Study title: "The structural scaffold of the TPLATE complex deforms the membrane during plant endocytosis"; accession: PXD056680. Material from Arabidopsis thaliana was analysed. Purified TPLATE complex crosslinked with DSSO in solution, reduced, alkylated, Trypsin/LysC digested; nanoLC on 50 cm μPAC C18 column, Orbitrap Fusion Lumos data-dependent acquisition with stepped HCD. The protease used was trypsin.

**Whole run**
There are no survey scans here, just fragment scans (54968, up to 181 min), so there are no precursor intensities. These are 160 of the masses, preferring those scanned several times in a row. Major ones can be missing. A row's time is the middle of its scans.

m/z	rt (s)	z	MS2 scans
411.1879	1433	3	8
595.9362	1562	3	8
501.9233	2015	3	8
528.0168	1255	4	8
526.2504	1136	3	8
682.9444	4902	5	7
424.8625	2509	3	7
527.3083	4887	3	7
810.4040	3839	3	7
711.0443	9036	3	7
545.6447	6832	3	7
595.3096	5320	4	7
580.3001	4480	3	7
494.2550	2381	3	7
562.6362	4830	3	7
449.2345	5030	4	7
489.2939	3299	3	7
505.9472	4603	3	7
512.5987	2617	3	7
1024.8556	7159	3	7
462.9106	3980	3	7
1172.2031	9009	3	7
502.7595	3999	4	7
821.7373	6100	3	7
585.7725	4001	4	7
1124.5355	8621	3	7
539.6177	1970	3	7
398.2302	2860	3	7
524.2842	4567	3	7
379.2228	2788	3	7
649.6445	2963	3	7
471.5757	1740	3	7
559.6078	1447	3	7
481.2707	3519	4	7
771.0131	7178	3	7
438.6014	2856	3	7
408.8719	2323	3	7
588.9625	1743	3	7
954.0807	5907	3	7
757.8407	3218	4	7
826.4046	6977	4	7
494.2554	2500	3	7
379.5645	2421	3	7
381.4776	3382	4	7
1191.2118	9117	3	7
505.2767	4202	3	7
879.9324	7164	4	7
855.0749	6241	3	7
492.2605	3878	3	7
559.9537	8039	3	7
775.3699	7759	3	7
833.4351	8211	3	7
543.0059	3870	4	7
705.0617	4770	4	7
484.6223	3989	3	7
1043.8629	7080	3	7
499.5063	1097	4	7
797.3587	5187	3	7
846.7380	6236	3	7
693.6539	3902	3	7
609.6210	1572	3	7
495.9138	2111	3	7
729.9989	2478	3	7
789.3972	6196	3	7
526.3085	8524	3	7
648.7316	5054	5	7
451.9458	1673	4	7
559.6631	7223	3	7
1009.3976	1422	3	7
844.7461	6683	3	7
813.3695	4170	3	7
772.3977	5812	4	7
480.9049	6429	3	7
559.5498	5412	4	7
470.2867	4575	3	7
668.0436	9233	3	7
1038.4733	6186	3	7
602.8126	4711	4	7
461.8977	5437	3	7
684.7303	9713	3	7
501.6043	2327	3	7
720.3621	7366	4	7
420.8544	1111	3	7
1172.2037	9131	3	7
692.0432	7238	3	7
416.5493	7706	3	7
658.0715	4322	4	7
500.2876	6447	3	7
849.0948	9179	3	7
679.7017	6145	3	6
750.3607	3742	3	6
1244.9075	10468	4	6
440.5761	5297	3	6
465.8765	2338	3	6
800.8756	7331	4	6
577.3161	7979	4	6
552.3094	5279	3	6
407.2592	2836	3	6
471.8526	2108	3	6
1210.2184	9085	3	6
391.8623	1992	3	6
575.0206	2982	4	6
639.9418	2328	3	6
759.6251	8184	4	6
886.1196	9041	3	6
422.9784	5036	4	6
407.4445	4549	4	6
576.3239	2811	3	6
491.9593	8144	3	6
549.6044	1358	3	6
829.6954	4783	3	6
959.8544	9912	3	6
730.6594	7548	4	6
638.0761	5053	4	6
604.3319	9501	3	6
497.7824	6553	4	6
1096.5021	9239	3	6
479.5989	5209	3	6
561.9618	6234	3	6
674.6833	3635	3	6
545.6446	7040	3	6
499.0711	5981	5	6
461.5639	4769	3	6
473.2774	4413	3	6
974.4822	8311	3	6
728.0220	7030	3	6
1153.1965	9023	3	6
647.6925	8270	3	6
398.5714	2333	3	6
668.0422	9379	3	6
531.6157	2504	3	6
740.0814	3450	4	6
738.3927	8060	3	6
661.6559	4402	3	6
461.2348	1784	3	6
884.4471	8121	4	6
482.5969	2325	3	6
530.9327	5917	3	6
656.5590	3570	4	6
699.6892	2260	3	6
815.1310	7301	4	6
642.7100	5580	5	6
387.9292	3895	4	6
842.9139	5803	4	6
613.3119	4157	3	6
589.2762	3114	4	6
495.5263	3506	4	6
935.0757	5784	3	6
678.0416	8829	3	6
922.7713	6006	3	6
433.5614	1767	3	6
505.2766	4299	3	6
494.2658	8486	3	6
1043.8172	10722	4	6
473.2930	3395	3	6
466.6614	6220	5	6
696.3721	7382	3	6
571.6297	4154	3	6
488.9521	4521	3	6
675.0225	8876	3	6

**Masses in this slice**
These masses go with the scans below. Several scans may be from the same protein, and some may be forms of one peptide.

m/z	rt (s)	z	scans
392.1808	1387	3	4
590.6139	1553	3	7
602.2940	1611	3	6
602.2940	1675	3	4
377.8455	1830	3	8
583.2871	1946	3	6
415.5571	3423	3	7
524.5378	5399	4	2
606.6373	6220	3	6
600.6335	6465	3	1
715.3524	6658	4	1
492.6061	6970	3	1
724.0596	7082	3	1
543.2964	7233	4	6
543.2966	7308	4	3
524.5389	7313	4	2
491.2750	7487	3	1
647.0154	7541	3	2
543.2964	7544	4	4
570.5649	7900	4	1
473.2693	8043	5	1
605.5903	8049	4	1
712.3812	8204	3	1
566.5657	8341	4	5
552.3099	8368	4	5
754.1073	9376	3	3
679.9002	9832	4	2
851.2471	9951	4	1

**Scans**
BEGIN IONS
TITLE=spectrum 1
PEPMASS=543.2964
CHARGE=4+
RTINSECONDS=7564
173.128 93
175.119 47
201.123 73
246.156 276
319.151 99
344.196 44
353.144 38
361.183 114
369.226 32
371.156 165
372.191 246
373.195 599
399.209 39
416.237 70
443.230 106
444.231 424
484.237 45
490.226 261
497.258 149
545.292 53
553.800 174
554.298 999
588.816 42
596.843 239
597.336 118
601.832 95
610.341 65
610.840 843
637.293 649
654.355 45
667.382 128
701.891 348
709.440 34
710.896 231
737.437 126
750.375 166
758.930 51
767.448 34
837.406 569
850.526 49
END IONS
Peak labels:
  175.119 y1+ +R
  246.156 y2+ +A
  361.183 y3+ +D
  490.226 y4+ +E
  637.293 y5+ +F
  319.151 y5++
  750.375 y6+ +L
  837.406 y7+ +S
  399.209 b3+ +[Carbamidomethyl]-RGQ
  737.437 b6+ +KPL
  369.226 b6++
  554.298 b10++
  610.840 b11++ +I
  667.382 b12++ +I
  710.896 b13++ +S
  767.448 b14++ +L
  545.292 b10-H2O++
  601.832 b11-H2O++
  701.891 b13-H2O++
  758.930 b14-NH3++
  173.128 int IS-CO
  201.123 int IS
  371.156 int PGTD
  484.237 int PGTDI
Leading candidate: [Carbamidomethyl]-RGQKPLPGTDIISLFEDAR
Estimated confidence: 0.45
Also possible: none close
From: Protein TPLATE (TPLATE, F4J8D3), if the peptide is right

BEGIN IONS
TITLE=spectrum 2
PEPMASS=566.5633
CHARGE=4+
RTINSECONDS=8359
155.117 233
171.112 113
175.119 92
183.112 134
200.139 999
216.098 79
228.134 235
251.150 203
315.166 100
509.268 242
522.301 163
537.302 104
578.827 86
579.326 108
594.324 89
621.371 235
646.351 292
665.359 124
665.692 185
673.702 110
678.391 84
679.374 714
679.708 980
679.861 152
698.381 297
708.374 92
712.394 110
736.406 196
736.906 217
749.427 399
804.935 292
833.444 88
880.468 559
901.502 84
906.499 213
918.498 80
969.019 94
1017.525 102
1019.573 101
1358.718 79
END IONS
Peak labels:
  175.119 y1+ +R
  522.301 y4+ +SLF
  621.371 y5+ +V
  749.427 y6+ +Q
  880.468 y7+ +M
  1017.525 y8+ +H
  509.268 y8++
  1358.718 y11+ +LDL
  679.861 y11++
  736.406 y12++ +L
  804.935 y13++ +H
  918.498 y15++ +NL
  969.019 y16++ +T
  646.351 y16+++
  679.374 y17+++ +V
  712.394 y18+++ +V
  228.134 b2+ +[Carbamidomethyl]-AV
  200.139 a2+
  216.098 int TN
  251.150 int LH
  315.166 int VTN
  679.708 y17+++ M+1
  736.906 y12++ M+1
Leading candidate: [Carbamidomethyl]-AVVTNLHLLDLHMQVSLFR
Estimated confidence: 0.70
Also possible: none close
From: Protein TPLATE (TPLATE, F4J8D3), if the peptide is right

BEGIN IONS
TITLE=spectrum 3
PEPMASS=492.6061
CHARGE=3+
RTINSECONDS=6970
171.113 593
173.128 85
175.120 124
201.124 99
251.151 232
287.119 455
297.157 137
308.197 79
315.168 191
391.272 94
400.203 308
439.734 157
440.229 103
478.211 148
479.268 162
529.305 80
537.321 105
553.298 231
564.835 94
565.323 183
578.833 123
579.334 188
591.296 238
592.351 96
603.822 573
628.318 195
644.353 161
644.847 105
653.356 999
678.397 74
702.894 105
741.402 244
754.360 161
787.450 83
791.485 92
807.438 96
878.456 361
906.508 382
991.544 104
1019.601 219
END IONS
Peak labels:
  287.119 y2+ +HM
  400.203 y3+ +L
  628.318 y5+ +LD
  741.402 y6+ +L
  878.456 y7+ +H
  439.734 y7++
  991.544 y8+ +L
  553.298 y9++ +N
  603.822 y10++ +T
  653.356 y11++ +V
  702.894 y12++ +V
  171.113 b2+ +AV
  644.353 y11-H2O++
  644.847 y11-NH3++
  173.128 int VT-CO
  201.124 int VT
  251.151 int LH
  297.157 int VTN-H2O
  315.168 int VTN
  479.268 int HLLD
Leading candidate: AVVTNLHLLDLHM
Estimated confidence: 0.99
Also possible: none close
From: Protein TPLATE (TPLATE, F4J8D3)

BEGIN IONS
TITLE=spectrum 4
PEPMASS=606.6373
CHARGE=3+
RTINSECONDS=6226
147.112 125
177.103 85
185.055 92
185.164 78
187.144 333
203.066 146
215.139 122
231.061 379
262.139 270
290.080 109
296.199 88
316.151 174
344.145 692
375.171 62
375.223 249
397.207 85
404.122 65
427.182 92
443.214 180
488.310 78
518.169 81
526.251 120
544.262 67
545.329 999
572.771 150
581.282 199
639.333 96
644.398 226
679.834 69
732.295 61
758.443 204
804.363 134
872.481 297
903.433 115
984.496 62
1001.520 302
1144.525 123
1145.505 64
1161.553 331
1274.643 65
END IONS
Peak labels:
  147.112 y1+ +K
  262.139 y2+ +D
  375.223 y3+ +L
  488.310 y4+ +L
  545.329 y5+ +G
  644.398 y6+ +V
  758.443 y7+ +N
  872.481 y8+ +N
  1001.520 y9+ +E
  1161.553 y10+ +C[Carbamidomethyl]
  581.282 y10++
  1274.643 y11+ +L
  231.061 b2+ +DD
  344.145 b3+ +L
  443.214 b4+ +V
  544.262 b5+ +T
  984.496 y9-NH3+
  1144.525 y10-NH3+
  572.771 y10-NH3++
  679.834 y12-NH3++
  526.251 b5-H2O+
  639.333 b6-H2O+
  203.066 a2+
  316.151 a3+
  187.144 int TL-CO
  215.139 int TL
  290.080 int C[Carbamidomethyl]E
  375.171 int TLC[Carbamidomethyl]
  404.122 int C[Carbamidomethyl]EN
  518.169 int C[Carbamidomethyl]ENN
Leading candidate: DDLVTLC[Carbamidomethyl]ENNVGLLDK
Estimated confidence: 0.99
Also possible: none close
From: Protein TPLATE (TPLATE, F4J8D3)

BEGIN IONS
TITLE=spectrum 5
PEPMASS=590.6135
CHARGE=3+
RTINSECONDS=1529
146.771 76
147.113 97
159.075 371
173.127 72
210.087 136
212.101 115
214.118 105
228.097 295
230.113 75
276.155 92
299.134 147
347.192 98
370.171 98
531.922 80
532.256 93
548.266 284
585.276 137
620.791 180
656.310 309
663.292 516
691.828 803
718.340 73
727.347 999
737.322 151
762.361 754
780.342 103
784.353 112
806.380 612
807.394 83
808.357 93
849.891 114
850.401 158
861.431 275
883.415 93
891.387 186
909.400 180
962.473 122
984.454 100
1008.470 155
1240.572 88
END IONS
Peak labels: nothing assigned
Leading candidate: unassigned

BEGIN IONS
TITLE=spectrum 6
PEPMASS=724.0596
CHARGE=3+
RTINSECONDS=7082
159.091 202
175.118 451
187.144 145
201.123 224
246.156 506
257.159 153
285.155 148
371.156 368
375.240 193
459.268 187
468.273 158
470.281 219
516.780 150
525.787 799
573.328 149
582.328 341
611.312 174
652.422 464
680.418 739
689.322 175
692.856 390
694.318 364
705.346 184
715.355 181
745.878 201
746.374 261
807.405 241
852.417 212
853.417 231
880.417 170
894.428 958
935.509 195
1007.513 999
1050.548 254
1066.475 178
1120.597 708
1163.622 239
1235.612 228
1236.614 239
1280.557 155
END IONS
Peak labels:
  175.118 y1+ +R
  246.156 y2+ +A
  694.318 y5+ +FE[Carbamidomethyl]D
  894.428 y7+ +SL
  1007.513 y8+ +I
  1120.597 y9+ +I
  1235.612 y10+ +D
  745.878 y13++ +PGT
  470.281 b4+
  680.418 b6+ +PL
  468.273 b9++ +PGT
  525.787 b10++ +D
  582.328 b11++ +I
  459.268 b9-H2O++
  516.780 b10-H2O++
  573.328 b11-H2O++
  652.422 a6+
  201.123 int IS
  257.159 int QK
  371.156 int PGTD
  746.374 y13++ M+1
  1236.614 y10+ M+1
Leading candidate: RGQKPLPGTDIISLFE[Carbamidomethyl]DAR
Estimated confidence: 0.50
Also possible: RGQKPLPGTDIISLFED[Carbamidomethyl]AR, probability 0.20
These differ only in where the modification sits.
From: Protein TPLATE (TPLATE, F4J8D3), if the peptide is right

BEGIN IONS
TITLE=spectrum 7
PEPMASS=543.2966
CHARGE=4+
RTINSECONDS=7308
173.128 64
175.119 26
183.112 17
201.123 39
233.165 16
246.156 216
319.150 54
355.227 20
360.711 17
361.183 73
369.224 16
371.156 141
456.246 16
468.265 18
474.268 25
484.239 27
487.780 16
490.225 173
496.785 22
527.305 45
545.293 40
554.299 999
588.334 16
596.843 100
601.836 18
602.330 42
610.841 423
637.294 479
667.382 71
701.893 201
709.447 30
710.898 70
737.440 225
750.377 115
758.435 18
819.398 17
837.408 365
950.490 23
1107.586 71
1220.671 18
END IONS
Peak labels:
  175.119 y1+ +R
  246.156 y2+ +A
  361.183 y3+ +D
  490.225 y4+ +E
  637.294 y5+ +F
  319.150 y5++
  750.377 y6+ +L
  837.408 y7+ +S
  950.490 y8+ +I
  527.305 b4+
  737.440 b6+ +PL
  369.224 b6++
  496.785 b9++ +PGT
  1107.586 b10+ +D
  554.299 b10++
  1220.671 b11+ +I
  610.841 b11++
  667.382 b12++ +I
  710.898 b13++ +S
  474.268 b13+++
  819.398 y7-H2O+
  360.711 b6-NH3++
  487.780 b9-H2O++
  545.293 b10-H2O++
  601.836 b11-H2O++
  602.330 b11-NH3++
  701.893 b13-H2O++
  758.435 b14-H2O++
  709.447 a6+
  173.128 int IS-CO
  183.112 int IS-H2O
  201.123 int IS
  371.156 int PGTD
  484.239 int PGTDI
Leading candidate: [Carbamidomethyl]-RGQKPLPGTDIISLFEDAR
Estimated confidence: 0.50
Also possible: RGQK[Carbamidomethyl]PLPGTDIISLFEDAR, probability 0.20
These differ only in where the modification sits.
From: Protein TPLATE (TPLATE, F4J8D3), if the peptide is right

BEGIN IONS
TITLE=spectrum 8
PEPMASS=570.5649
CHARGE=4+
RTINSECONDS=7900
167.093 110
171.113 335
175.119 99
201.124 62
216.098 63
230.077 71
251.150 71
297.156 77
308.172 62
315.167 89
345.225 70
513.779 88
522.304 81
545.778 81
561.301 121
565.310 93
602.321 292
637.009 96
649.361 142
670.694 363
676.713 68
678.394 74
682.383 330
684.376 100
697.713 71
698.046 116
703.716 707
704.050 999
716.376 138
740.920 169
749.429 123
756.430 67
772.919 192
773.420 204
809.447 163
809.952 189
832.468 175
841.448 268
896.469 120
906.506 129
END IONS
Peak labels:
  175.119 y1+ +R
  522.304 y4+ +SLF
  749.429 y6+ +QV
  896.469 y7+ +M[Oxidation]
  545.778 y8++ +H[Carbamidomethyl]
  602.321 y9++ +L
  716.376 y11++ +LD
  772.919 y12++ +L
  841.448 y13++ +H
  561.301 y13+++
  637.009 y15+++ +NL
  670.694 y16+++ +T
  703.716 y17+++ +V
  171.113 b2+ +AV
  832.468 y7-CH4SO+
  513.779 y8-CH4SO++
  684.376 y11-CH4SO++
  740.920 y12-CH4SO++
  809.447 y13-CH4SO++
  201.124 int VT
  216.098 int TN
  251.150 int LH
  297.156 int VTN-H2O
  308.172 int LH[Carbamidomethyl]
  315.167 int VTN
  704.050 y17+++ M+1
  773.420 y12++ M+1
  809.952 y13-CH4SO++ M+1
Leading candidate: AVVTNLHLLDLH[Carbamidomethyl]M[Oxidation]QVSLFR
Estimated confidence: 0.90
Also possible: none close
From: Protein TPLATE (TPLATE, F4J8D3)

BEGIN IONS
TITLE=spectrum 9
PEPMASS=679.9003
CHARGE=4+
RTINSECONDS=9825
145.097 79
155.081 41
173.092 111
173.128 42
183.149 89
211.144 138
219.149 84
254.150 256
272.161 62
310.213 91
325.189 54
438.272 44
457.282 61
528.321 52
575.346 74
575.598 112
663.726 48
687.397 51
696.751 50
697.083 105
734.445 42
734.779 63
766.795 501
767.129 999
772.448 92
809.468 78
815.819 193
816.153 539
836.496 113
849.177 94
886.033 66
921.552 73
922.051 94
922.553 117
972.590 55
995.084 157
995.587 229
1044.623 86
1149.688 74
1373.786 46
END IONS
Peak labels:
  972.590 y8+
  1373.786 y13+
  687.397 y13++
  772.448 y15++ +AV
  836.496 y16++ +K
  886.033 y17++ +V
  921.552 y18++ +A
  995.084 y19++ +F
  663.726 y19+++
  1044.623 y20++ +V
  696.751 y20+++
  734.445 y21+++ +L
  1149.688 y22++ +P
  766.795 y22+++
  815.819 y23+++ +F
  173.092 b2+ +AT
  272.161 b3+ +V
  457.282 y4-H2O+
  155.081 b2-H2O+
  254.150 b3-H2O+
  145.097 a2+
  183.149 int PL-CO
  211.144 int PL
  310.213 int PLV
  528.321 int PLVFA
  697.083 y20+++ M+1
  734.779 y21+++ M+1
  767.129 y22+++ M+1
  816.153 y23+++ M+1
  922.051 y18++ M+1
  922.553 y18++ M+2
  995.587 y19++ M+1
Leading candidate: ATVFPLVFAVKAVASGSVEVIRQLSK
Estimated confidence: 0.90
Also possible: none close
From: Protein TPLATE (TPLATE, F4J8D3)

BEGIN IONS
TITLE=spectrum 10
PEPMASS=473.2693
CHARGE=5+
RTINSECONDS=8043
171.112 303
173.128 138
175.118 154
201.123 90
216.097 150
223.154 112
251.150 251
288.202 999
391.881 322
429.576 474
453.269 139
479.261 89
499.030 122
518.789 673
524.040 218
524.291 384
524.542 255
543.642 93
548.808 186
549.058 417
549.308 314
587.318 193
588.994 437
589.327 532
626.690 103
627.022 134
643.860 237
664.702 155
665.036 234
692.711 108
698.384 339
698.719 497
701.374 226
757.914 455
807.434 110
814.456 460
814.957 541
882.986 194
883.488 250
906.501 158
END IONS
Against scan 8, this peptide measures about 83.08 Da heavier. Shared peaks include scan 8's b2+ and y1+. Shifted by that mass, divided by the ion's charge: that scan's y8++ to 587.318 (y9++ here), y9++ to 643.860 (y10++ here), y11++ to 757.914 (y12++ here), y12++ to 814.456 (y13++ here), y13++ to 882.986 (y14++ here).
Peak labels:
  175.118 y1+ +R
  453.269 y7++
  518.789 y8++ +M
  587.318 y9++ +H
  391.881 y9+++
  643.860 y10++ +L
  429.576 y10+++
  701.374 y11++ +D
  757.914 y12++ +L
  814.456 y13++ +L
  882.986 y14++ +H
  588.994 y14+++
  626.690 y15+++ +L
  664.702 y16+++ +N
  698.384 y17+++ +T
  171.112 b2+ +AV
  173.128 int VT-CO
  201.123 int VT
  216.097 int TN
  223.154 int LH-CO
  251.150 int LH
  479.261 int HLLD
  589.327 y14+++ M+1
  627.022 y15+++ M+1
  665.036 y16+++ M+1
  698.719 y17+++ M+1
  814.957 y13++ M+1
  883.488 y14++ M+1
Leading candidate: AVVTNLHLLDLHMQVSLFRR
Estimated confidence: 0.99
Also possible: none close
From: Protein TPLATE (TPLATE, F4J8D3)

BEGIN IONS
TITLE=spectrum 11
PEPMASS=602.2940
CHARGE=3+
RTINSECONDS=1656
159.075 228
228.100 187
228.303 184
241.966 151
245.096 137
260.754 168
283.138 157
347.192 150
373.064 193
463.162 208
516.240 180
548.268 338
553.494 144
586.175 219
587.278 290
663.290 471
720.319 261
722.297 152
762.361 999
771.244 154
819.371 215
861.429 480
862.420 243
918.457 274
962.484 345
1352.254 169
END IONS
Peak labels: nothing assigned
Leading candidate: unassigned

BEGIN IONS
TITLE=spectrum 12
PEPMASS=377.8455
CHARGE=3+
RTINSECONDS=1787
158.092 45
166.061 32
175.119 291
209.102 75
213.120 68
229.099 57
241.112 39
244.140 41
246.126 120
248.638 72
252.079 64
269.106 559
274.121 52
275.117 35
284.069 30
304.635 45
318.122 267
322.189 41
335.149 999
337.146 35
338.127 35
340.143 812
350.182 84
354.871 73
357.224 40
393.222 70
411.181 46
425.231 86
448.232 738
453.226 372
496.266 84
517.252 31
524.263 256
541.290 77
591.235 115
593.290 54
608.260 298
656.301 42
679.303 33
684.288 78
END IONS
Peak labels:
  175.119 y1+ +R
  335.149 y2+ +C[Carbamidomethyl]
  448.232 y3+ +I
  608.260 y4+ +C[Carbamidomethyl]
  304.635 y4++
  679.303 y5+ +A
  269.106 b2+ +MH
  340.143 b3+ +A
  453.226 b4+ +L
  524.263 b5+ +A
  684.288 b6+ +C[Carbamidomethyl]
  158.092 y1-NH3+
  318.122 y2-NH3+
  591.235 y4-NH3+
  241.112 a2+
  425.231 a4+
  496.266 a5+
  656.301 a6+
  209.102 int HA
  246.126 int C[Carbamidomethyl]I-CO
  274.121 int C[Carbamidomethyl]I
  322.189 int HAL
  393.222 int HALA
Leading candidate: MHALAC[Carbamidomethyl]IC[Carbamidomethyl]R
Estimated confidence: 0.99
Also possible: none close
From: Protein TPLATE (TPLATE, F4J8D3)

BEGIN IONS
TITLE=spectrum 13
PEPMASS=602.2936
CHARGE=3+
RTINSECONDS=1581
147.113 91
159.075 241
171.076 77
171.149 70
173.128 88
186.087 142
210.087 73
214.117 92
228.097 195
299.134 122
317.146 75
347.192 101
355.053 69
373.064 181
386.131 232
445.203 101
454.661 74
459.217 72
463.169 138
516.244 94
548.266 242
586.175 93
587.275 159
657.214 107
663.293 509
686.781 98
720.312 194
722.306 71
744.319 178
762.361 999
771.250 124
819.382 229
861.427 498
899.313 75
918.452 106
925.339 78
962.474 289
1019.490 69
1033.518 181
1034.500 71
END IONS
Peak labels: nothing assigned
Leading candidate: no confident match

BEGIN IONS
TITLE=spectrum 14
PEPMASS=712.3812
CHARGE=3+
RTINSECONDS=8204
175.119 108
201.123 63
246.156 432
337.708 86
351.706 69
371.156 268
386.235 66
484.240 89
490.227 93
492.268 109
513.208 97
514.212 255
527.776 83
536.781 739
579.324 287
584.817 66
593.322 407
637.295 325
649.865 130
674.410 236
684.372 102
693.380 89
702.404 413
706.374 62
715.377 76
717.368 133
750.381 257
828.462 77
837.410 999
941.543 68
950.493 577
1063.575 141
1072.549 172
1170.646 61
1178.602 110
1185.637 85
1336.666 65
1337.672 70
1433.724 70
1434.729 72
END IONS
Peak labels: nothing assigned
Leading candidate: unidentified

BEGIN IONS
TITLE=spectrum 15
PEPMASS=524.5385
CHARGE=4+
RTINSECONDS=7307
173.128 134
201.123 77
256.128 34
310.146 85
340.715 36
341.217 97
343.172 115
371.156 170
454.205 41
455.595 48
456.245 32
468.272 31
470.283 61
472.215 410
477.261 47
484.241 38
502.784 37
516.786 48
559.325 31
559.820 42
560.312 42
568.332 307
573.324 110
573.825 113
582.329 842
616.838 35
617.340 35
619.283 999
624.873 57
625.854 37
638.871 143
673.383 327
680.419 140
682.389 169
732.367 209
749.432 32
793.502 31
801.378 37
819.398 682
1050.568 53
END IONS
Peak labels:
  343.172 y3+ +D[Dehydrated]AR
  472.215 y4+ +E
  619.283 y5+ +F
  310.146 y5++
  732.367 y6+ +L
  819.398 y7+ +S
  470.283 b4+
  680.419 b6+ +PL
  340.715 b6++
  468.272 b9++ +PGT
  1050.568 b10+ +D
  582.329 b11++ +I
  638.871 b12++ +I
  682.389 b13++ +S
  454.205 y4-H2O+
  516.786 b10-H2O++
  573.324 b11-H2O++
  673.383 b13-H2O++
  173.128 int IS-CO
  201.123 int IS
  256.128 int PGT
  371.156 int PGTD
  484.241 int PGTDI
  573.825 b11-H2O++ M+1
Leading candidate: RGQKPLPGTDIISLFED[Dehydrated]AR
Estimated confidence: 0.80
Also possible: RGQKPLPGTDIISLFE[Dehydrated]DAR, probability 0.05
These differ only in where the modification sits.
From: Protein TPLATE (TPLATE, F4J8D3)

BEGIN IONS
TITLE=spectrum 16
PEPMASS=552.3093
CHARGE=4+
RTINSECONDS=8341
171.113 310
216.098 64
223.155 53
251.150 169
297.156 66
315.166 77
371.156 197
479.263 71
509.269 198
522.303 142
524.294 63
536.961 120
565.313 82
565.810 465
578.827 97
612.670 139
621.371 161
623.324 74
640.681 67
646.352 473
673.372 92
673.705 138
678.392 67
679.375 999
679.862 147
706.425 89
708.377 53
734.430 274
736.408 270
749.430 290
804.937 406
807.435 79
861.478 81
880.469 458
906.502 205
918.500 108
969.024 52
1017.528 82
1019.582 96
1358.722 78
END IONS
Relative to scan 8, the neutral mass is about 73.02 Da lighter. Shared peaks include scan 8's b2+, y4+ and y6+. Moved by the same mass, divided by the ion's charge: scan 8's y8++ to 509.269, y9++ to 565.810, y11++ to 679.862, y12++ to 736.408, y13++ to 804.937.
Peak labels:
  522.303 y4+
  621.371 y5+ +V
  749.430 y6+ +Q
  880.469 y7+ +M
  1017.528 y8+ +H
  509.269 y8++
  565.810 y9++ +L
  623.324 y10++ +D
  1358.722 y11+ +L
  679.862 y11++
  736.408 y12++ +L
  804.937 y13++ +H
  536.961 y13+++
  861.478 y14++ +L
  918.500 y15++ +N
  612.670 y15+++
  969.024 y16++ +T
  646.352 y16+++
  679.375 y17+++ +V
  171.113 b2+ +AV
  216.098 int TN
  223.155 int LH-CO
  251.150 int LH
  297.156 int VTN-H2O
  315.166 int VTN
  479.263 int HLLD
Leading candidate: AVVTNLHLLDLHMQVSLFR
Estimated confidence: 0.99
Also possible: none close
From: Protein TPLATE (TPLATE, F4J8D3)

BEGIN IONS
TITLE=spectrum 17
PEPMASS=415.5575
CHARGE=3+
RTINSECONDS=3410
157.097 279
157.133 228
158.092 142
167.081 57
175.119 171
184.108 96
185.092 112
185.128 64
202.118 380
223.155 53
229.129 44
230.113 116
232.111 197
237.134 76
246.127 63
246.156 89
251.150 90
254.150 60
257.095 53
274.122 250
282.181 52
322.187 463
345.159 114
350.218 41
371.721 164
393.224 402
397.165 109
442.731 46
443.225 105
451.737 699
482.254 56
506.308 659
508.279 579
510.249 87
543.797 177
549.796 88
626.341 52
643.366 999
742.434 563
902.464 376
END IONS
Peak labels:
  175.119 y1+ +R
  246.156 y2+ +A
  393.224 y3+ +F
  506.308 y4+ +L
  643.366 y5+ +H
  322.187 y5++
  742.434 y6+ +V
  371.721 y6++
  902.464 y7+ +C[Carbamidomethyl]
  451.737 y7++
  508.279 y8++ +L
  543.797 y9++ +A
  230.113 b2+ +[Carbamidomethyl]-TA
  158.092 y1-NH3+
  229.129 y2-NH3+
  626.341 y5-NH3+
  443.225 y7-NH3++
  202.118 a2+
  157.133 int AL-CO
  185.128 int AL
  223.155 int HL-CO
  237.134 int VH
  246.127 int LC[Carbamidomethyl]-CO
  251.150 int HL
  274.122 int LC[Carbamidomethyl]
  345.159 int ALC[Carbamidomethyl]
  350.218 int VHL
  397.165 int C[Carbamidomethyl]VH
  510.249 int LC[Carbamidomethyl]VH
Leading candidate: [Carbamidomethyl]-TALC[Carbamidomethyl]VHLFAR
Estimated confidence: 0.85
Also possible: none close
From: Protein TPLATE (TPLATE, F4J8D3)

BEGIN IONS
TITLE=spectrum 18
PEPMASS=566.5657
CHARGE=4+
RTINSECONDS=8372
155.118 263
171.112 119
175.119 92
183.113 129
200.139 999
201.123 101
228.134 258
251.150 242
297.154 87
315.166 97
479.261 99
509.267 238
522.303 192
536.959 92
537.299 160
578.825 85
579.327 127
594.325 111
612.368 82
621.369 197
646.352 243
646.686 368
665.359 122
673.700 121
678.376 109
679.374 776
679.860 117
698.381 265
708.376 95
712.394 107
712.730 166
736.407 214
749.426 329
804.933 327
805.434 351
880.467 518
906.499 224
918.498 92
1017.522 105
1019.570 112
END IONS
Against scan 16, this peptide measures about 57.03 Da heavier. The peaks in common include scan 16's y8++, y11++, y12++, y13++, y13+++, y15++, y16+++ and y17+++. Shifted by that mass: scan 16's b2+ to 228.134.
Peak labels:
  175.119 y1+ +R
  522.303 y4+ +SLF
  621.369 y5+ +V
  749.426 y6+ +Q
  880.467 y7+ +M
  1017.522 y8+ +H
  509.267 y8++
  679.860 y11++ +LDL
  736.407 y12++ +L
  804.933 y13++ +H
  536.959 y13+++
  918.498 y15++ +NL
  646.352 y16+++ +T
  679.374 y17+++ +V
  712.394 y18+++ +V
  228.134 b2+ +[Carbamidomethyl]-AV
  200.139 a2+
  183.113 int VT-H2O
  201.123 int VT
  251.150 int LH
  297.154 int VTN-H2O
  315.166 int VTN
  479.261 int HLLD
  537.299 y13+++ M+1
  646.686 y16+++ M+1
  712.730 y18+++ M+1
  805.434 y13++ M+1
Leading candidate: [Carbamidomethyl]-AVVTNLHLLDLHMQVSLFR
Estimated confidence: 0.70
Also possible: none close
From: Protein TPLATE (TPLATE, F4J8D3), if the peptide is right

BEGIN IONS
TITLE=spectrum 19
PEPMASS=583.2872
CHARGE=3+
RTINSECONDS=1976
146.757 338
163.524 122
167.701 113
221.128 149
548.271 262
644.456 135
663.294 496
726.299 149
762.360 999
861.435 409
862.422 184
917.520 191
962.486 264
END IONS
Peak labels:
  548.271 y5+
  663.294 y6+ +D
  762.360 y7+ +V
  861.435 y8+ +V
  962.486 y9+ +T
Leading candidate: ASSAAAAANATVVDSNAEK
Estimated confidence: 0.90
Also possible: none close
From: Protein TPLATE (TPLATE, F4J8D3)

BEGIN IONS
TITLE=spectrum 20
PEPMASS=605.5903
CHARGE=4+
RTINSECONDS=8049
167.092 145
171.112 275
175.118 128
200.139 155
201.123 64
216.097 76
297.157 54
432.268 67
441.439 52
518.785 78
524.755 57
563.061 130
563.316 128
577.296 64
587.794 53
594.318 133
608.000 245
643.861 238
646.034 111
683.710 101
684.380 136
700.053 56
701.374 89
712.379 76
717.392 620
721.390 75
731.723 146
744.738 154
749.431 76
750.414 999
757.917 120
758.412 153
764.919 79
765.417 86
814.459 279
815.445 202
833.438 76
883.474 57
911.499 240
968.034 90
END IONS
Against scan 10, the neutral mass is about 57.02 Da heavier. Shared peaks include that scan's b2+, y1+, y8++, y10++, y11++ and y13++. Moved by the same mass, divided by the ion's charge: that scan's y14++ to 911.499, y14+++ to 608.000, y16+++ to 683.710, y17+++ to 717.392.
Peak labels:
  175.118 y1+ +R
  518.785 y8++
  643.861 y10++ +LH
  701.374 y11++ +D
  814.459 y13++ +LL
  911.499 y14++ +H[Carbamidomethyl]
  608.000 y14+++
  968.034 y15++ +L
  683.710 y16+++ +N
  717.392 y17+++ +T
  750.414 y18+++ +V
  563.061 y18++++
  171.112 b2+ +AV
  757.917 b13++
  201.123 int VT
  216.097 int TN
  563.316 y18++++ M+1
  758.412 b13++ M+1
Leading candidate: AVVTNLH[Carbamidomethyl]LLDLHMQVSLFRR
Estimated confidence: 0.90
Also possible: none close
From: Protein TPLATE (TPLATE, F4J8D3)

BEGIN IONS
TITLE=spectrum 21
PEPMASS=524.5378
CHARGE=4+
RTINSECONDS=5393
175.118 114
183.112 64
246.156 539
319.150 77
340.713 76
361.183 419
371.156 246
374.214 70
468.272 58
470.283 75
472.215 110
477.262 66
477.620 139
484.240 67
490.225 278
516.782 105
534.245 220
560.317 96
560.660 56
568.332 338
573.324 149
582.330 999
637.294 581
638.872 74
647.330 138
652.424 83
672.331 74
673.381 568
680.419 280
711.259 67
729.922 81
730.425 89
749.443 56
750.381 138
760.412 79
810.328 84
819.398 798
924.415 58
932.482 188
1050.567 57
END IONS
Peak labels:
  175.118 y1+ +R
  246.156 y2+ +A
  361.183 y3+ +D
  490.225 y4+ +E
  637.294 y5+ +F
  319.150 y5++
  750.381 y6+ +L
  819.398 y7+ +S[Dehydrated]
  932.482 y8+ +I
  470.283 b4+
  680.419 b6+ +PL
  340.713 b6++
  468.272 b9++ +PGT
  1050.567 b10+ +D
  582.330 b11++ +I
  638.872 b12++ +I
  673.381 b13++ +S[Dehydrated]
  729.922 b14++ +L
  472.215 y4-H2O+
  516.782 b10-H2O++
  573.324 b11-H2O++
  652.424 a6+
  183.112 int IS[Dehydrated]
  371.156 int PGTD
  484.240 int PGTDI
  730.425 b14++ M+1
Leading candidate: RGQKPLPGTDIIS[Dehydrated]LFEDAR
Estimated confidence: 0.90
Also possible: none close
From: Protein TPLATE (TPLATE, F4J8D3)

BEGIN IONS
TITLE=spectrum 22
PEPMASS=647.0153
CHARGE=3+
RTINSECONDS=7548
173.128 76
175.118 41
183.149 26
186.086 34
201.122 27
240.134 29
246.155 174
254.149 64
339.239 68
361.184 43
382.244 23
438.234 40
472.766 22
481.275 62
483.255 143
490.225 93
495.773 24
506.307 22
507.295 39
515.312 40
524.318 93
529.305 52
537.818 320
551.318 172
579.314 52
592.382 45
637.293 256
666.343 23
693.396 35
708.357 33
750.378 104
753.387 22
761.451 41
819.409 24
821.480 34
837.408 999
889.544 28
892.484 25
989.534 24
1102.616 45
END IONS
Compared with scan 21, this peptide measures about 156.10 Da lighter. Shared peaks include scan 21's y1+, y2+, y3+, y4+, y5+ and y6+. Shifted by that mass: scan 21's b6+ to 524.318 (b5+ here).
Peak labels:
  175.118 y1+ +R
  246.155 y2+ +A
  361.184 y3+ +D
  490.225 y4+ +E
  637.293 y5+ +F
  750.378 y6+ +L
  837.408 y7+ +S
  708.357 y13++
  186.086 b2+ +GQ
  524.318 b5+ +KPL
  989.534 b10+
  1102.616 b11+ +I
  819.409 y7-H2O+
  506.307 b5-H2O+
  507.295 b5-NH3+
  254.149 b5-NH3++
  173.128 int IS-CO
  201.122 int IS
  339.239 int KPL
  579.314 int PGTD[Dehydrated]II
Leading candidate: GQKPLPGTD[Dehydrated]IISLFEDAR
Estimated confidence: 0.60
Also possible: GQKPLPGT[Dehydrated]DIISLFEDAR, probability 0.25
These differ only in where the modification sits.
From: Protein TPLATE (TPLATE, F4J8D3)

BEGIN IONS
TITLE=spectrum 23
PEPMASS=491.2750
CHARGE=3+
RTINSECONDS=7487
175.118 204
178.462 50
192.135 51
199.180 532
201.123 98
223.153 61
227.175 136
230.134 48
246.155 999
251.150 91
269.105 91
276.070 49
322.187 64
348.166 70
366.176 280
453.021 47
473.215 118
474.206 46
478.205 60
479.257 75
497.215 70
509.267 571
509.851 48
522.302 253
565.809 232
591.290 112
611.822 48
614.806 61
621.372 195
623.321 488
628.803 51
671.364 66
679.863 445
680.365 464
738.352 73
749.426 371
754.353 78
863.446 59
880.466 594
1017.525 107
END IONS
Compared with scan 16, the neutral mass is about 734.40 Da lighter. The peaks in common include scan 16's y5+, y6+, y7+, y8+, y8++, y9++, y10++ and y11++.
Peak labels:
  175.118 y1+ +R
  322.187 y2+ +F
  522.302 y4+ +SL
  621.372 y5+ +V
  749.426 y6+ +Q
  880.466 y7+ +M
  1017.525 y8+ +H
  509.267 y8++
  565.809 y9++ +L
  623.321 y10++ +D
  679.863 y11++ +L
  227.175 b2+ +LL
  863.446 y7-NH3+
  614.806 y10-NH3++
  199.180 a2+
  201.123 int SL
  223.153 int LH-CO
  251.150 int LH
  269.105 int HM
  366.176 int DLH
  479.257 int LDLH
  497.215 int DLHM
  680.365 y11++ M+1
Leading candidate: LLDLHMQVSLFR
Estimated confidence: 0.99
Also possible: none close
From: Protein TPLATE (TPLATE, F4J8D3)

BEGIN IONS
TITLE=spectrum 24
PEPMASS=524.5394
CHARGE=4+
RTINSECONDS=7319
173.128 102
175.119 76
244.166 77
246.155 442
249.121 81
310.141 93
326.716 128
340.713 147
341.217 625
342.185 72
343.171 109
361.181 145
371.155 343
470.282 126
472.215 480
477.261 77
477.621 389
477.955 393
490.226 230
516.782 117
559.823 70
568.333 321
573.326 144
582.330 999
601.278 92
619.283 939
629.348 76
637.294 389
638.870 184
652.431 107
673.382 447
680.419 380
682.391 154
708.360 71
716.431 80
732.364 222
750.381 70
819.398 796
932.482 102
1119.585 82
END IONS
Peak labels: nothing assigned
Leading candidate: no confident match

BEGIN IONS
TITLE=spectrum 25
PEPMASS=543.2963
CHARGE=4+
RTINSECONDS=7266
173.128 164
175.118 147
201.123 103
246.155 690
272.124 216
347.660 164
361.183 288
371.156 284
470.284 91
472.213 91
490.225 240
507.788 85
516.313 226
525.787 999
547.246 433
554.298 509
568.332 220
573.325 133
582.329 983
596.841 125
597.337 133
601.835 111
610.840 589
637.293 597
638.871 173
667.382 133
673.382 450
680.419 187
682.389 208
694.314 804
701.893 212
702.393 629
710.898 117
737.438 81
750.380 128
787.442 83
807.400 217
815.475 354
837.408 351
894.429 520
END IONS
Against scan 21, the neutral mass is about 75.03 Da heavier. Recurring here: that scan's b4+, b6+, b11++, b12++, y1+, y2+ and y3+. Moved by the same mass: that scan's y7+ to 894.429.
Peak labels:
  175.118 y1+ +R
  246.155 y2+ +A
  361.183 y3+ +D
  547.246 y4+ +E[Carbamidomethyl]
  694.314 y5+ +F
  347.660 y5++
  807.400 y6+ +L
  894.429 y7+ +S
  470.284 b4+
  680.419 b6+ +PL
  525.787 b10++
  582.329 b11++ +I
  638.871 b12++ +I
  682.389 b13++ +S
  573.325 b11-H2O++
  673.382 b13-H2O++
  173.128 int IS-CO
  201.123 int IS
  371.156 int PGTD
Leading candidate: RGQKPLPGTDIISLFE[Carbamidomethyl]DAR
Estimated confidence: 0.55
Also possible: RGQKPLPGTD[Carbamidomethyl]IISLFEDAR, probability 0.10
These differ only in where the modification sits.
From: Protein TPLATE (TPLATE, F4J8D3), if the peptide is right

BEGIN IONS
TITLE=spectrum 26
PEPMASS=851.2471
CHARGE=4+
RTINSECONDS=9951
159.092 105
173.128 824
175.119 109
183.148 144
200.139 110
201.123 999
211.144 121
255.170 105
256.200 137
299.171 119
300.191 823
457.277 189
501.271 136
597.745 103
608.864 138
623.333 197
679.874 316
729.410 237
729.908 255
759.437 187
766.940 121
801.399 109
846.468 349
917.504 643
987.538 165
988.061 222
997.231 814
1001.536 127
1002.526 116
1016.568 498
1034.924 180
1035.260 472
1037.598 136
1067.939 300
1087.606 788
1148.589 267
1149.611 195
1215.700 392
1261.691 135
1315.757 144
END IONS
Peak labels:
  175.119 y1+ +R
  759.437 y7+
  846.468 y8+ +S
  917.504 y9+ +A
  1016.568 y10+ +V
  1087.606 y11+ +A
  1215.700 y12+ +K
  766.940 y15++ +FAV
  997.231 y28+++
  1034.924 y29+++ +L
  1067.939 y30+++ +V
  201.123 b2+ +SL
  300.191 b3+ +V
  173.128 a2+
  183.148 int LP-CO
  200.139 int KA
  211.144 int LP
  457.277 int VFPL
  1035.260 y29+++ M+1
Leading candidate: SLVLPVETFRATVFPLVFAVKAVASGSVEVIR
Estimated confidence: 0.90
Also possible: none close
From: Protein TPLATE (TPLATE, F4J8D3)

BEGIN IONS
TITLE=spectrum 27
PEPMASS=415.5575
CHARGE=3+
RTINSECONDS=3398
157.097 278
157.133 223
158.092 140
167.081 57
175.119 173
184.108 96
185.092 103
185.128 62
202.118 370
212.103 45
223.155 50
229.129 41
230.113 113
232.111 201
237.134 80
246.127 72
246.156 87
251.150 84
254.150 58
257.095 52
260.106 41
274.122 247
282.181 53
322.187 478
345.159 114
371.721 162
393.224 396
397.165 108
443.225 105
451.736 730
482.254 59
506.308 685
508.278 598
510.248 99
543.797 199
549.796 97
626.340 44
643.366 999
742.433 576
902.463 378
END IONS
Same precursor as scan 17 and at about the same time. Shared peaks include that scan's y5+, y5++, y6+, y6++, y7+, y7++, y8++ and y9++.
Peak labels:
  175.119 y1+ +R
  246.156 y2+ +A
  393.224 y3+ +F
  506.308 y4+ +L
  643.366 y5+ +H
  322.187 y5++
  742.433 y6+ +V
  371.721 y6++
  902.463 y7+ +C[Carbamidomethyl]
  451.736 y7++
  508.278 y8++ +L
  543.797 y9++ +A
  230.113 b2+ +[Carbamidomethyl]-TA
  158.092 y1-NH3+
  229.129 y2-NH3+
  626.340 y5-NH3+
  443.225 y7-NH3++
  212.103 b2-H2O+
  202.118 a2+
  157.133 int AL-CO
  185.128 int AL
  223.155 int HL-CO
  232.111 int C[Carbamidomethyl]V-CO
  237.134 int VH
  246.127 int LC[Carbamidomethyl]-CO
  251.150 int HL
  260.106 int C[Carbamidomethyl]V
  274.122 int LC[Carbamidomethyl]
  345.159 int ALC[Carbamidomethyl]
  397.165 int C[Carbamidomethyl]VH
  510.248 int LC[Carbamidomethyl]VH
Leading candidate: [Carbamidomethyl]-TALC[Carbamidomethyl]VHLFAR
Estimated confidence: 0.85
Also possible: none close
From: Protein TPLATE (TPLATE, F4J8D3)

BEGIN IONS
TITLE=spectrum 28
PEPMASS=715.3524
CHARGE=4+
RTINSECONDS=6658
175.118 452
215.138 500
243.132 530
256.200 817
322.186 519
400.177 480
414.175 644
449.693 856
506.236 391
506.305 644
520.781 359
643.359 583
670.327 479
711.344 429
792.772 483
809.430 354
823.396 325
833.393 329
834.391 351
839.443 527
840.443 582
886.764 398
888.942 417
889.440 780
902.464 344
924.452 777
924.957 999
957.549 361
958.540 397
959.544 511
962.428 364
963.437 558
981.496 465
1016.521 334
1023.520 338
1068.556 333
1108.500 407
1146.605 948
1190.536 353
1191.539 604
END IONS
Against scan 17, the neutral mass is about 1613.73 Da heavier. The peaks in common include that scan's y1+, y4+, y5+, y5++ and y7+.
Peak labels:
  175.118 y1+ +R
  506.305 y4+ +LFA
  643.359 y5+ +H
  322.186 y5++
  902.464 y7+ +C[Carbamidomethyl]V
  888.942 y14++
  924.452 y15++ +A
  1016.521 y17++ +AL
  886.764 y22+++
  414.175 b7++
  449.693 b8++ +A
  506.236 b9++ +L
  1108.500 b19++
  889.440 y14++ M+1
  924.957 y15++ M+1
Leading candidate: AESDRMHALAC[Carbamidomethyl]IC[Carbamidomethyl]RTALC[Carbamidomethyl]VHLFAR
Estimated confidence: 0.90
Also possible: none close
From: Protein TPLATE (TPLATE, F4J8D3)

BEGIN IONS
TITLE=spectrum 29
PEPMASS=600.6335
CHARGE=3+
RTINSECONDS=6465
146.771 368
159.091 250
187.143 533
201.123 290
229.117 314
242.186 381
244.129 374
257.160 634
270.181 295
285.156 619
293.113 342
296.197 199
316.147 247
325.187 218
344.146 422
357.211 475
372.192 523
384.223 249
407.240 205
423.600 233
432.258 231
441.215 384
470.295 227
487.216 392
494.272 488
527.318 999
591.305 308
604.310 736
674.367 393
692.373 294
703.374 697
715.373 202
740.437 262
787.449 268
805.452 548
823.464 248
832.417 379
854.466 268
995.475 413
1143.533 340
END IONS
Relative to scan 4, the neutral mass is about 18.01 Da lighter. Recurring here: scan 4's b3+. Moved by the same mass: that scan's y2+ to 244.129, y3+ to 357.211, y4+ to 470.295, y5+ to 527.318, y7+ to 740.437.
Peak labels:
  244.129 y2+ +D[Dehydrated]K
  357.211 y3+ +L
  470.295 y4+ +L
  527.318 y5+ +G
  740.437 y7+ +NV
  854.466 y8+ +N
  1143.533 y10+ +C[Carbamidomethyl]E
  344.146 b3+ +DDL
  316.147 a3+
  270.181 int VGL
  384.223 int NVGL
Leading candidate: DDLVTLC[Carbamidomethyl]ENNVGLLD[Dehydrated]K
Estimated confidence: 0.90
Also possible: none close
From: Protein TPLATE (TPLATE, F4J8D3)

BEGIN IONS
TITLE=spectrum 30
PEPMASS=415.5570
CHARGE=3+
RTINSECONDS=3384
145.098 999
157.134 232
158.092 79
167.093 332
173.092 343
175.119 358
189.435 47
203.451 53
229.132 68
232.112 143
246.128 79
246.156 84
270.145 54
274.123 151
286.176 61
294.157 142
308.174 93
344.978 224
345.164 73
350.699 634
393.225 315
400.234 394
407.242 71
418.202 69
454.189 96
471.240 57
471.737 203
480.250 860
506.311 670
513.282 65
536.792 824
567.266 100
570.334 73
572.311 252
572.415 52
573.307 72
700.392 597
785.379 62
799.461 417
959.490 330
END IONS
The same precursor as scan 17 and at about the same time. A modification may sit on another residue here, which would move the fragments between the two sites. The peaks in common include that scan's y1+, y2+, y3+ and y4+.
Peak labels:
  175.119 y1+ +R
  246.156 y2+ +A
  393.225 y3+ +F
  506.311 y4+ +L
  700.392 y5+ +H[Carbamidomethyl]
  350.699 y5++
  799.461 y6+ +V
  400.234 y6++
  959.490 y7+ +C[Carbamidomethyl]
  480.250 y7++
  536.792 y8++ +L
  572.311 y9++ +A
  173.092 b2+ +TA
  286.176 b3+ +L
  158.092 y1-NH3+
  229.132 y2-NH3+
  471.737 y7-NH3++
  145.098 a2+
  246.128 int LC[Carbamidomethyl]-CO
  274.123 int LC[Carbamidomethyl]
  294.157 int VH[Carbamidomethyl]
  308.174 int H[Carbamidomethyl]L
  407.242 int VH[Carbamidomethyl]L
  454.189 int C[Carbamidomethyl]VH[Carbamidomethyl]
Leading candidate: TALC[Carbamidomethyl]VH[Carbamidomethyl]LFAR
Estimated confidence: 0.90
Also possible: none close
From: Protein TPLATE (TPLATE, F4J8D3)

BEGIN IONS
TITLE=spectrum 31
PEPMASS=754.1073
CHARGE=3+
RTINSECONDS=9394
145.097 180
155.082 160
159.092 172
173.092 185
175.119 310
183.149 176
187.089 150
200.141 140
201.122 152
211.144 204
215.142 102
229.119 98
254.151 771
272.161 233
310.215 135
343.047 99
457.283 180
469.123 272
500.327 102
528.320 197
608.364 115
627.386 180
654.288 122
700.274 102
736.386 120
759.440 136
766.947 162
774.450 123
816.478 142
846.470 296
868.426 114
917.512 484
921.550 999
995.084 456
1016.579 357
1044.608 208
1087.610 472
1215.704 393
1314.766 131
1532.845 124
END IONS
Relative to scan 9, the neutral mass is about 456.27 Da lighter. Recurring here: that scan's b2+ and b3+. Shifted by that mass, divided by the ion's charge: scan 9's y13+ to 917.512 (y9+ here), y16++ to 608.364 (y12++ here), y19++ to 766.947 (y15++ here), y20++ to 816.478 (y16++ here), y22++ to 921.550 (y18++ here).
Peak labels:
  175.119 y1+ +R
  759.440 y7+
  846.470 y8+ +S
  917.512 y9+ +A
  1016.579 y10+ +V
  1087.610 y11+ +A
  1215.704 y12+ +K
  608.364 y12++
  1314.766 y13+ +V
  766.947 y15++ +FA
  816.478 y16++ +V
  921.550 y18++ +PL
  995.084 y19++ +F
  1044.608 y20++ +V
  173.092 b2+ +AT
  272.161 b3+ +V
  155.082 b2-H2O+
  254.151 b3-H2O+
  145.097 a2+
  183.149 int PL-CO
  200.141 int KA
  201.122 int TV
  211.144 int PL
  229.119 int VE
  310.215 int PLV
  457.283 int VFPL
  528.320 int PLVFA
  627.386 int PLVFAV
Leading candidate: ATVFPLVFAVKAVASGSVEVIR
Estimated confidence: 0.99
Also possible: none close
From: Protein TPLATE (TPLATE, F4J8D3)

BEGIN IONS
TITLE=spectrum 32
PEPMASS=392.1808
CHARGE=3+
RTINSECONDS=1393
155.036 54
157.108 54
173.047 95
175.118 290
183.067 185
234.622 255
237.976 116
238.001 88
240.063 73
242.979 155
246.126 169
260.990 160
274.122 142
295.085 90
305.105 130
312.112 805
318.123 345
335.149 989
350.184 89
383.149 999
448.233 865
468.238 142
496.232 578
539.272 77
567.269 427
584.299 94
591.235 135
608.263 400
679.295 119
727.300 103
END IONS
Relative to scan 12, the neutral mass is about 43.01 Da heavier. Shared peaks include scan 12's y1+, y2+, y3+, y4+ and y5+. Shifted by that mass: scan 12's b2+ to 312.112, b3+ to 383.149, b4+ to 496.232, b5+ to 567.269, b6+ to 727.300.
Peak labels:
  175.118 y1+ +R
  335.149 y2+ +C[Carbamidomethyl]
  448.233 y3+ +I
  608.263 y4+ +C[Carbamidomethyl]
  679.295 y5+ +A
  312.112 b2+ +[Carbamyl]-MH
  383.149 b3+ +A
  496.232 b4+ +L
  567.269 b5+ +A
  727.300 b6+ +C[Carbamidomethyl]
  157.108 y1-H2O+
  318.123 y2-NH3+
  591.235 y4-NH3+
  468.238 a4+
  539.272 a5+
  246.126 int C[Carbamidomethyl]I-CO
  274.122 int C[Carbamidomethyl]I
Leading candidate: [Carbamyl]-MHALAC[Carbamidomethyl]IC[Carbamidomethyl]R
Estimated confidence: 0.90
Also possible: none close
From: Protein TPLATE (TPLATE, F4J8D3)

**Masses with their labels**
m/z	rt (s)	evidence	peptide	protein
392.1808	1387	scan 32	[Carbamyl]-MHALAC[Carbamidomethyl]IC[Carbamidomethyl]R	TPLATE
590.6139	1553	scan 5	unlabelled	-
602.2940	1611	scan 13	unlabelled	-
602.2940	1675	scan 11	unlabelled	-
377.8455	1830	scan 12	MHALAC[Carbamidomethyl]IC[Carbamidomethyl]R	TPLATE
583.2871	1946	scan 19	ASSAAAAANATVVDSNAEK	TPLATE
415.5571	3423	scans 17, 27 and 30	TALC[Carbamidomethyl]VH[Carbamidomethyl]LFAR	TPLATE
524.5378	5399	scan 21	RGQKPLPGTDIIS[Dehydrated]LFEDAR	TPLATE
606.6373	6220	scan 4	DDLVTLC[Carbamidomethyl]ENNVGLLDK	TPLATE
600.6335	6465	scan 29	DDLVTLC[Carbamidomethyl]ENNVGLLD[Dehydrated]K	TPLATE
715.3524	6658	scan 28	AESDRMHALAC[Carbamidomethyl]IC[Carbamidomethyl]RTALC[Carbamidomethyl]VHLFAR	TPLATE
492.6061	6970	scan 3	AVVTNLHLLDLHM	TPLATE
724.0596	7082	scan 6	RGQKPLPGTDIISLFE[Carbamidomethyl]DAR (uncertain)	TPLATE, if the peptide is right
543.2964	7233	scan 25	RGQKPLPGTDIISLFE[Carbamidomethyl]DAR (uncertain)	TPLATE, if the peptide is right
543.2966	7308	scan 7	[Carbamidomethyl]-RGQKPLPGTDIISLFEDAR (uncertain)	TPLATE, if the peptide is right
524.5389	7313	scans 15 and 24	RGQKPLPGTDIISLFED[Dehydrated]AR (site uncertain)	TPLATE
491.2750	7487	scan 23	LLDLHMQVSLFR	TPLATE
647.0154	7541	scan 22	GQKPLPGTD[Dehydrated]IISLFEDAR (site uncertain)	TPLATE
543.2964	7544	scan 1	[Carbamidomethyl]-RGQKPLPGTDIISLFEDAR (only a guess)	TPLATE, if the peptide is right
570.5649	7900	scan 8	AVVTNLHLLDLH[Carbamidomethyl]M[Oxidation]QVSLFR	TPLATE
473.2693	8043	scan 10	AVVTNLHLLDLHMQVSLFRR	TPLATE
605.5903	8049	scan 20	AVVTNLH[Carbamidomethyl]LLDLHMQVSLFRR	TPLATE
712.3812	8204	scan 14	unlabelled	-
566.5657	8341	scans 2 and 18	[Carbamidomethyl]-AVVTNLHLLDLHMQVSLFR (uncertain)	TPLATE, if the peptide is right
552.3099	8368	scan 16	AVVTNLHLLDLHMQVSLFR	TPLATE
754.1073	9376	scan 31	ATVFPLVFAVKAVASGSVEVIR	TPLATE
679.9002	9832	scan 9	ATVFPLVFAVKAVASGSVEVIRQLSK	TPLATE
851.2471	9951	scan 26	SLVLPVETFRATVFPLVFAVKAVASGSVEVIR	TPLATE

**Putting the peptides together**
- Scans 3, 4, 8, 9, 10, 12, 15, 16, 17, 19, 20, 21, 22, 23, 26, 27, 28, 29, 30, 31 and 32: 14 peptides of Protein TPLATE (TPLATE, F4J8D3). These scans cover residues 146-161, 240-294, 365-384, 394-417 and 422-440 of its 1176 residues. Scans 1, 2, 6, 7, 18 and 25 may belong here too.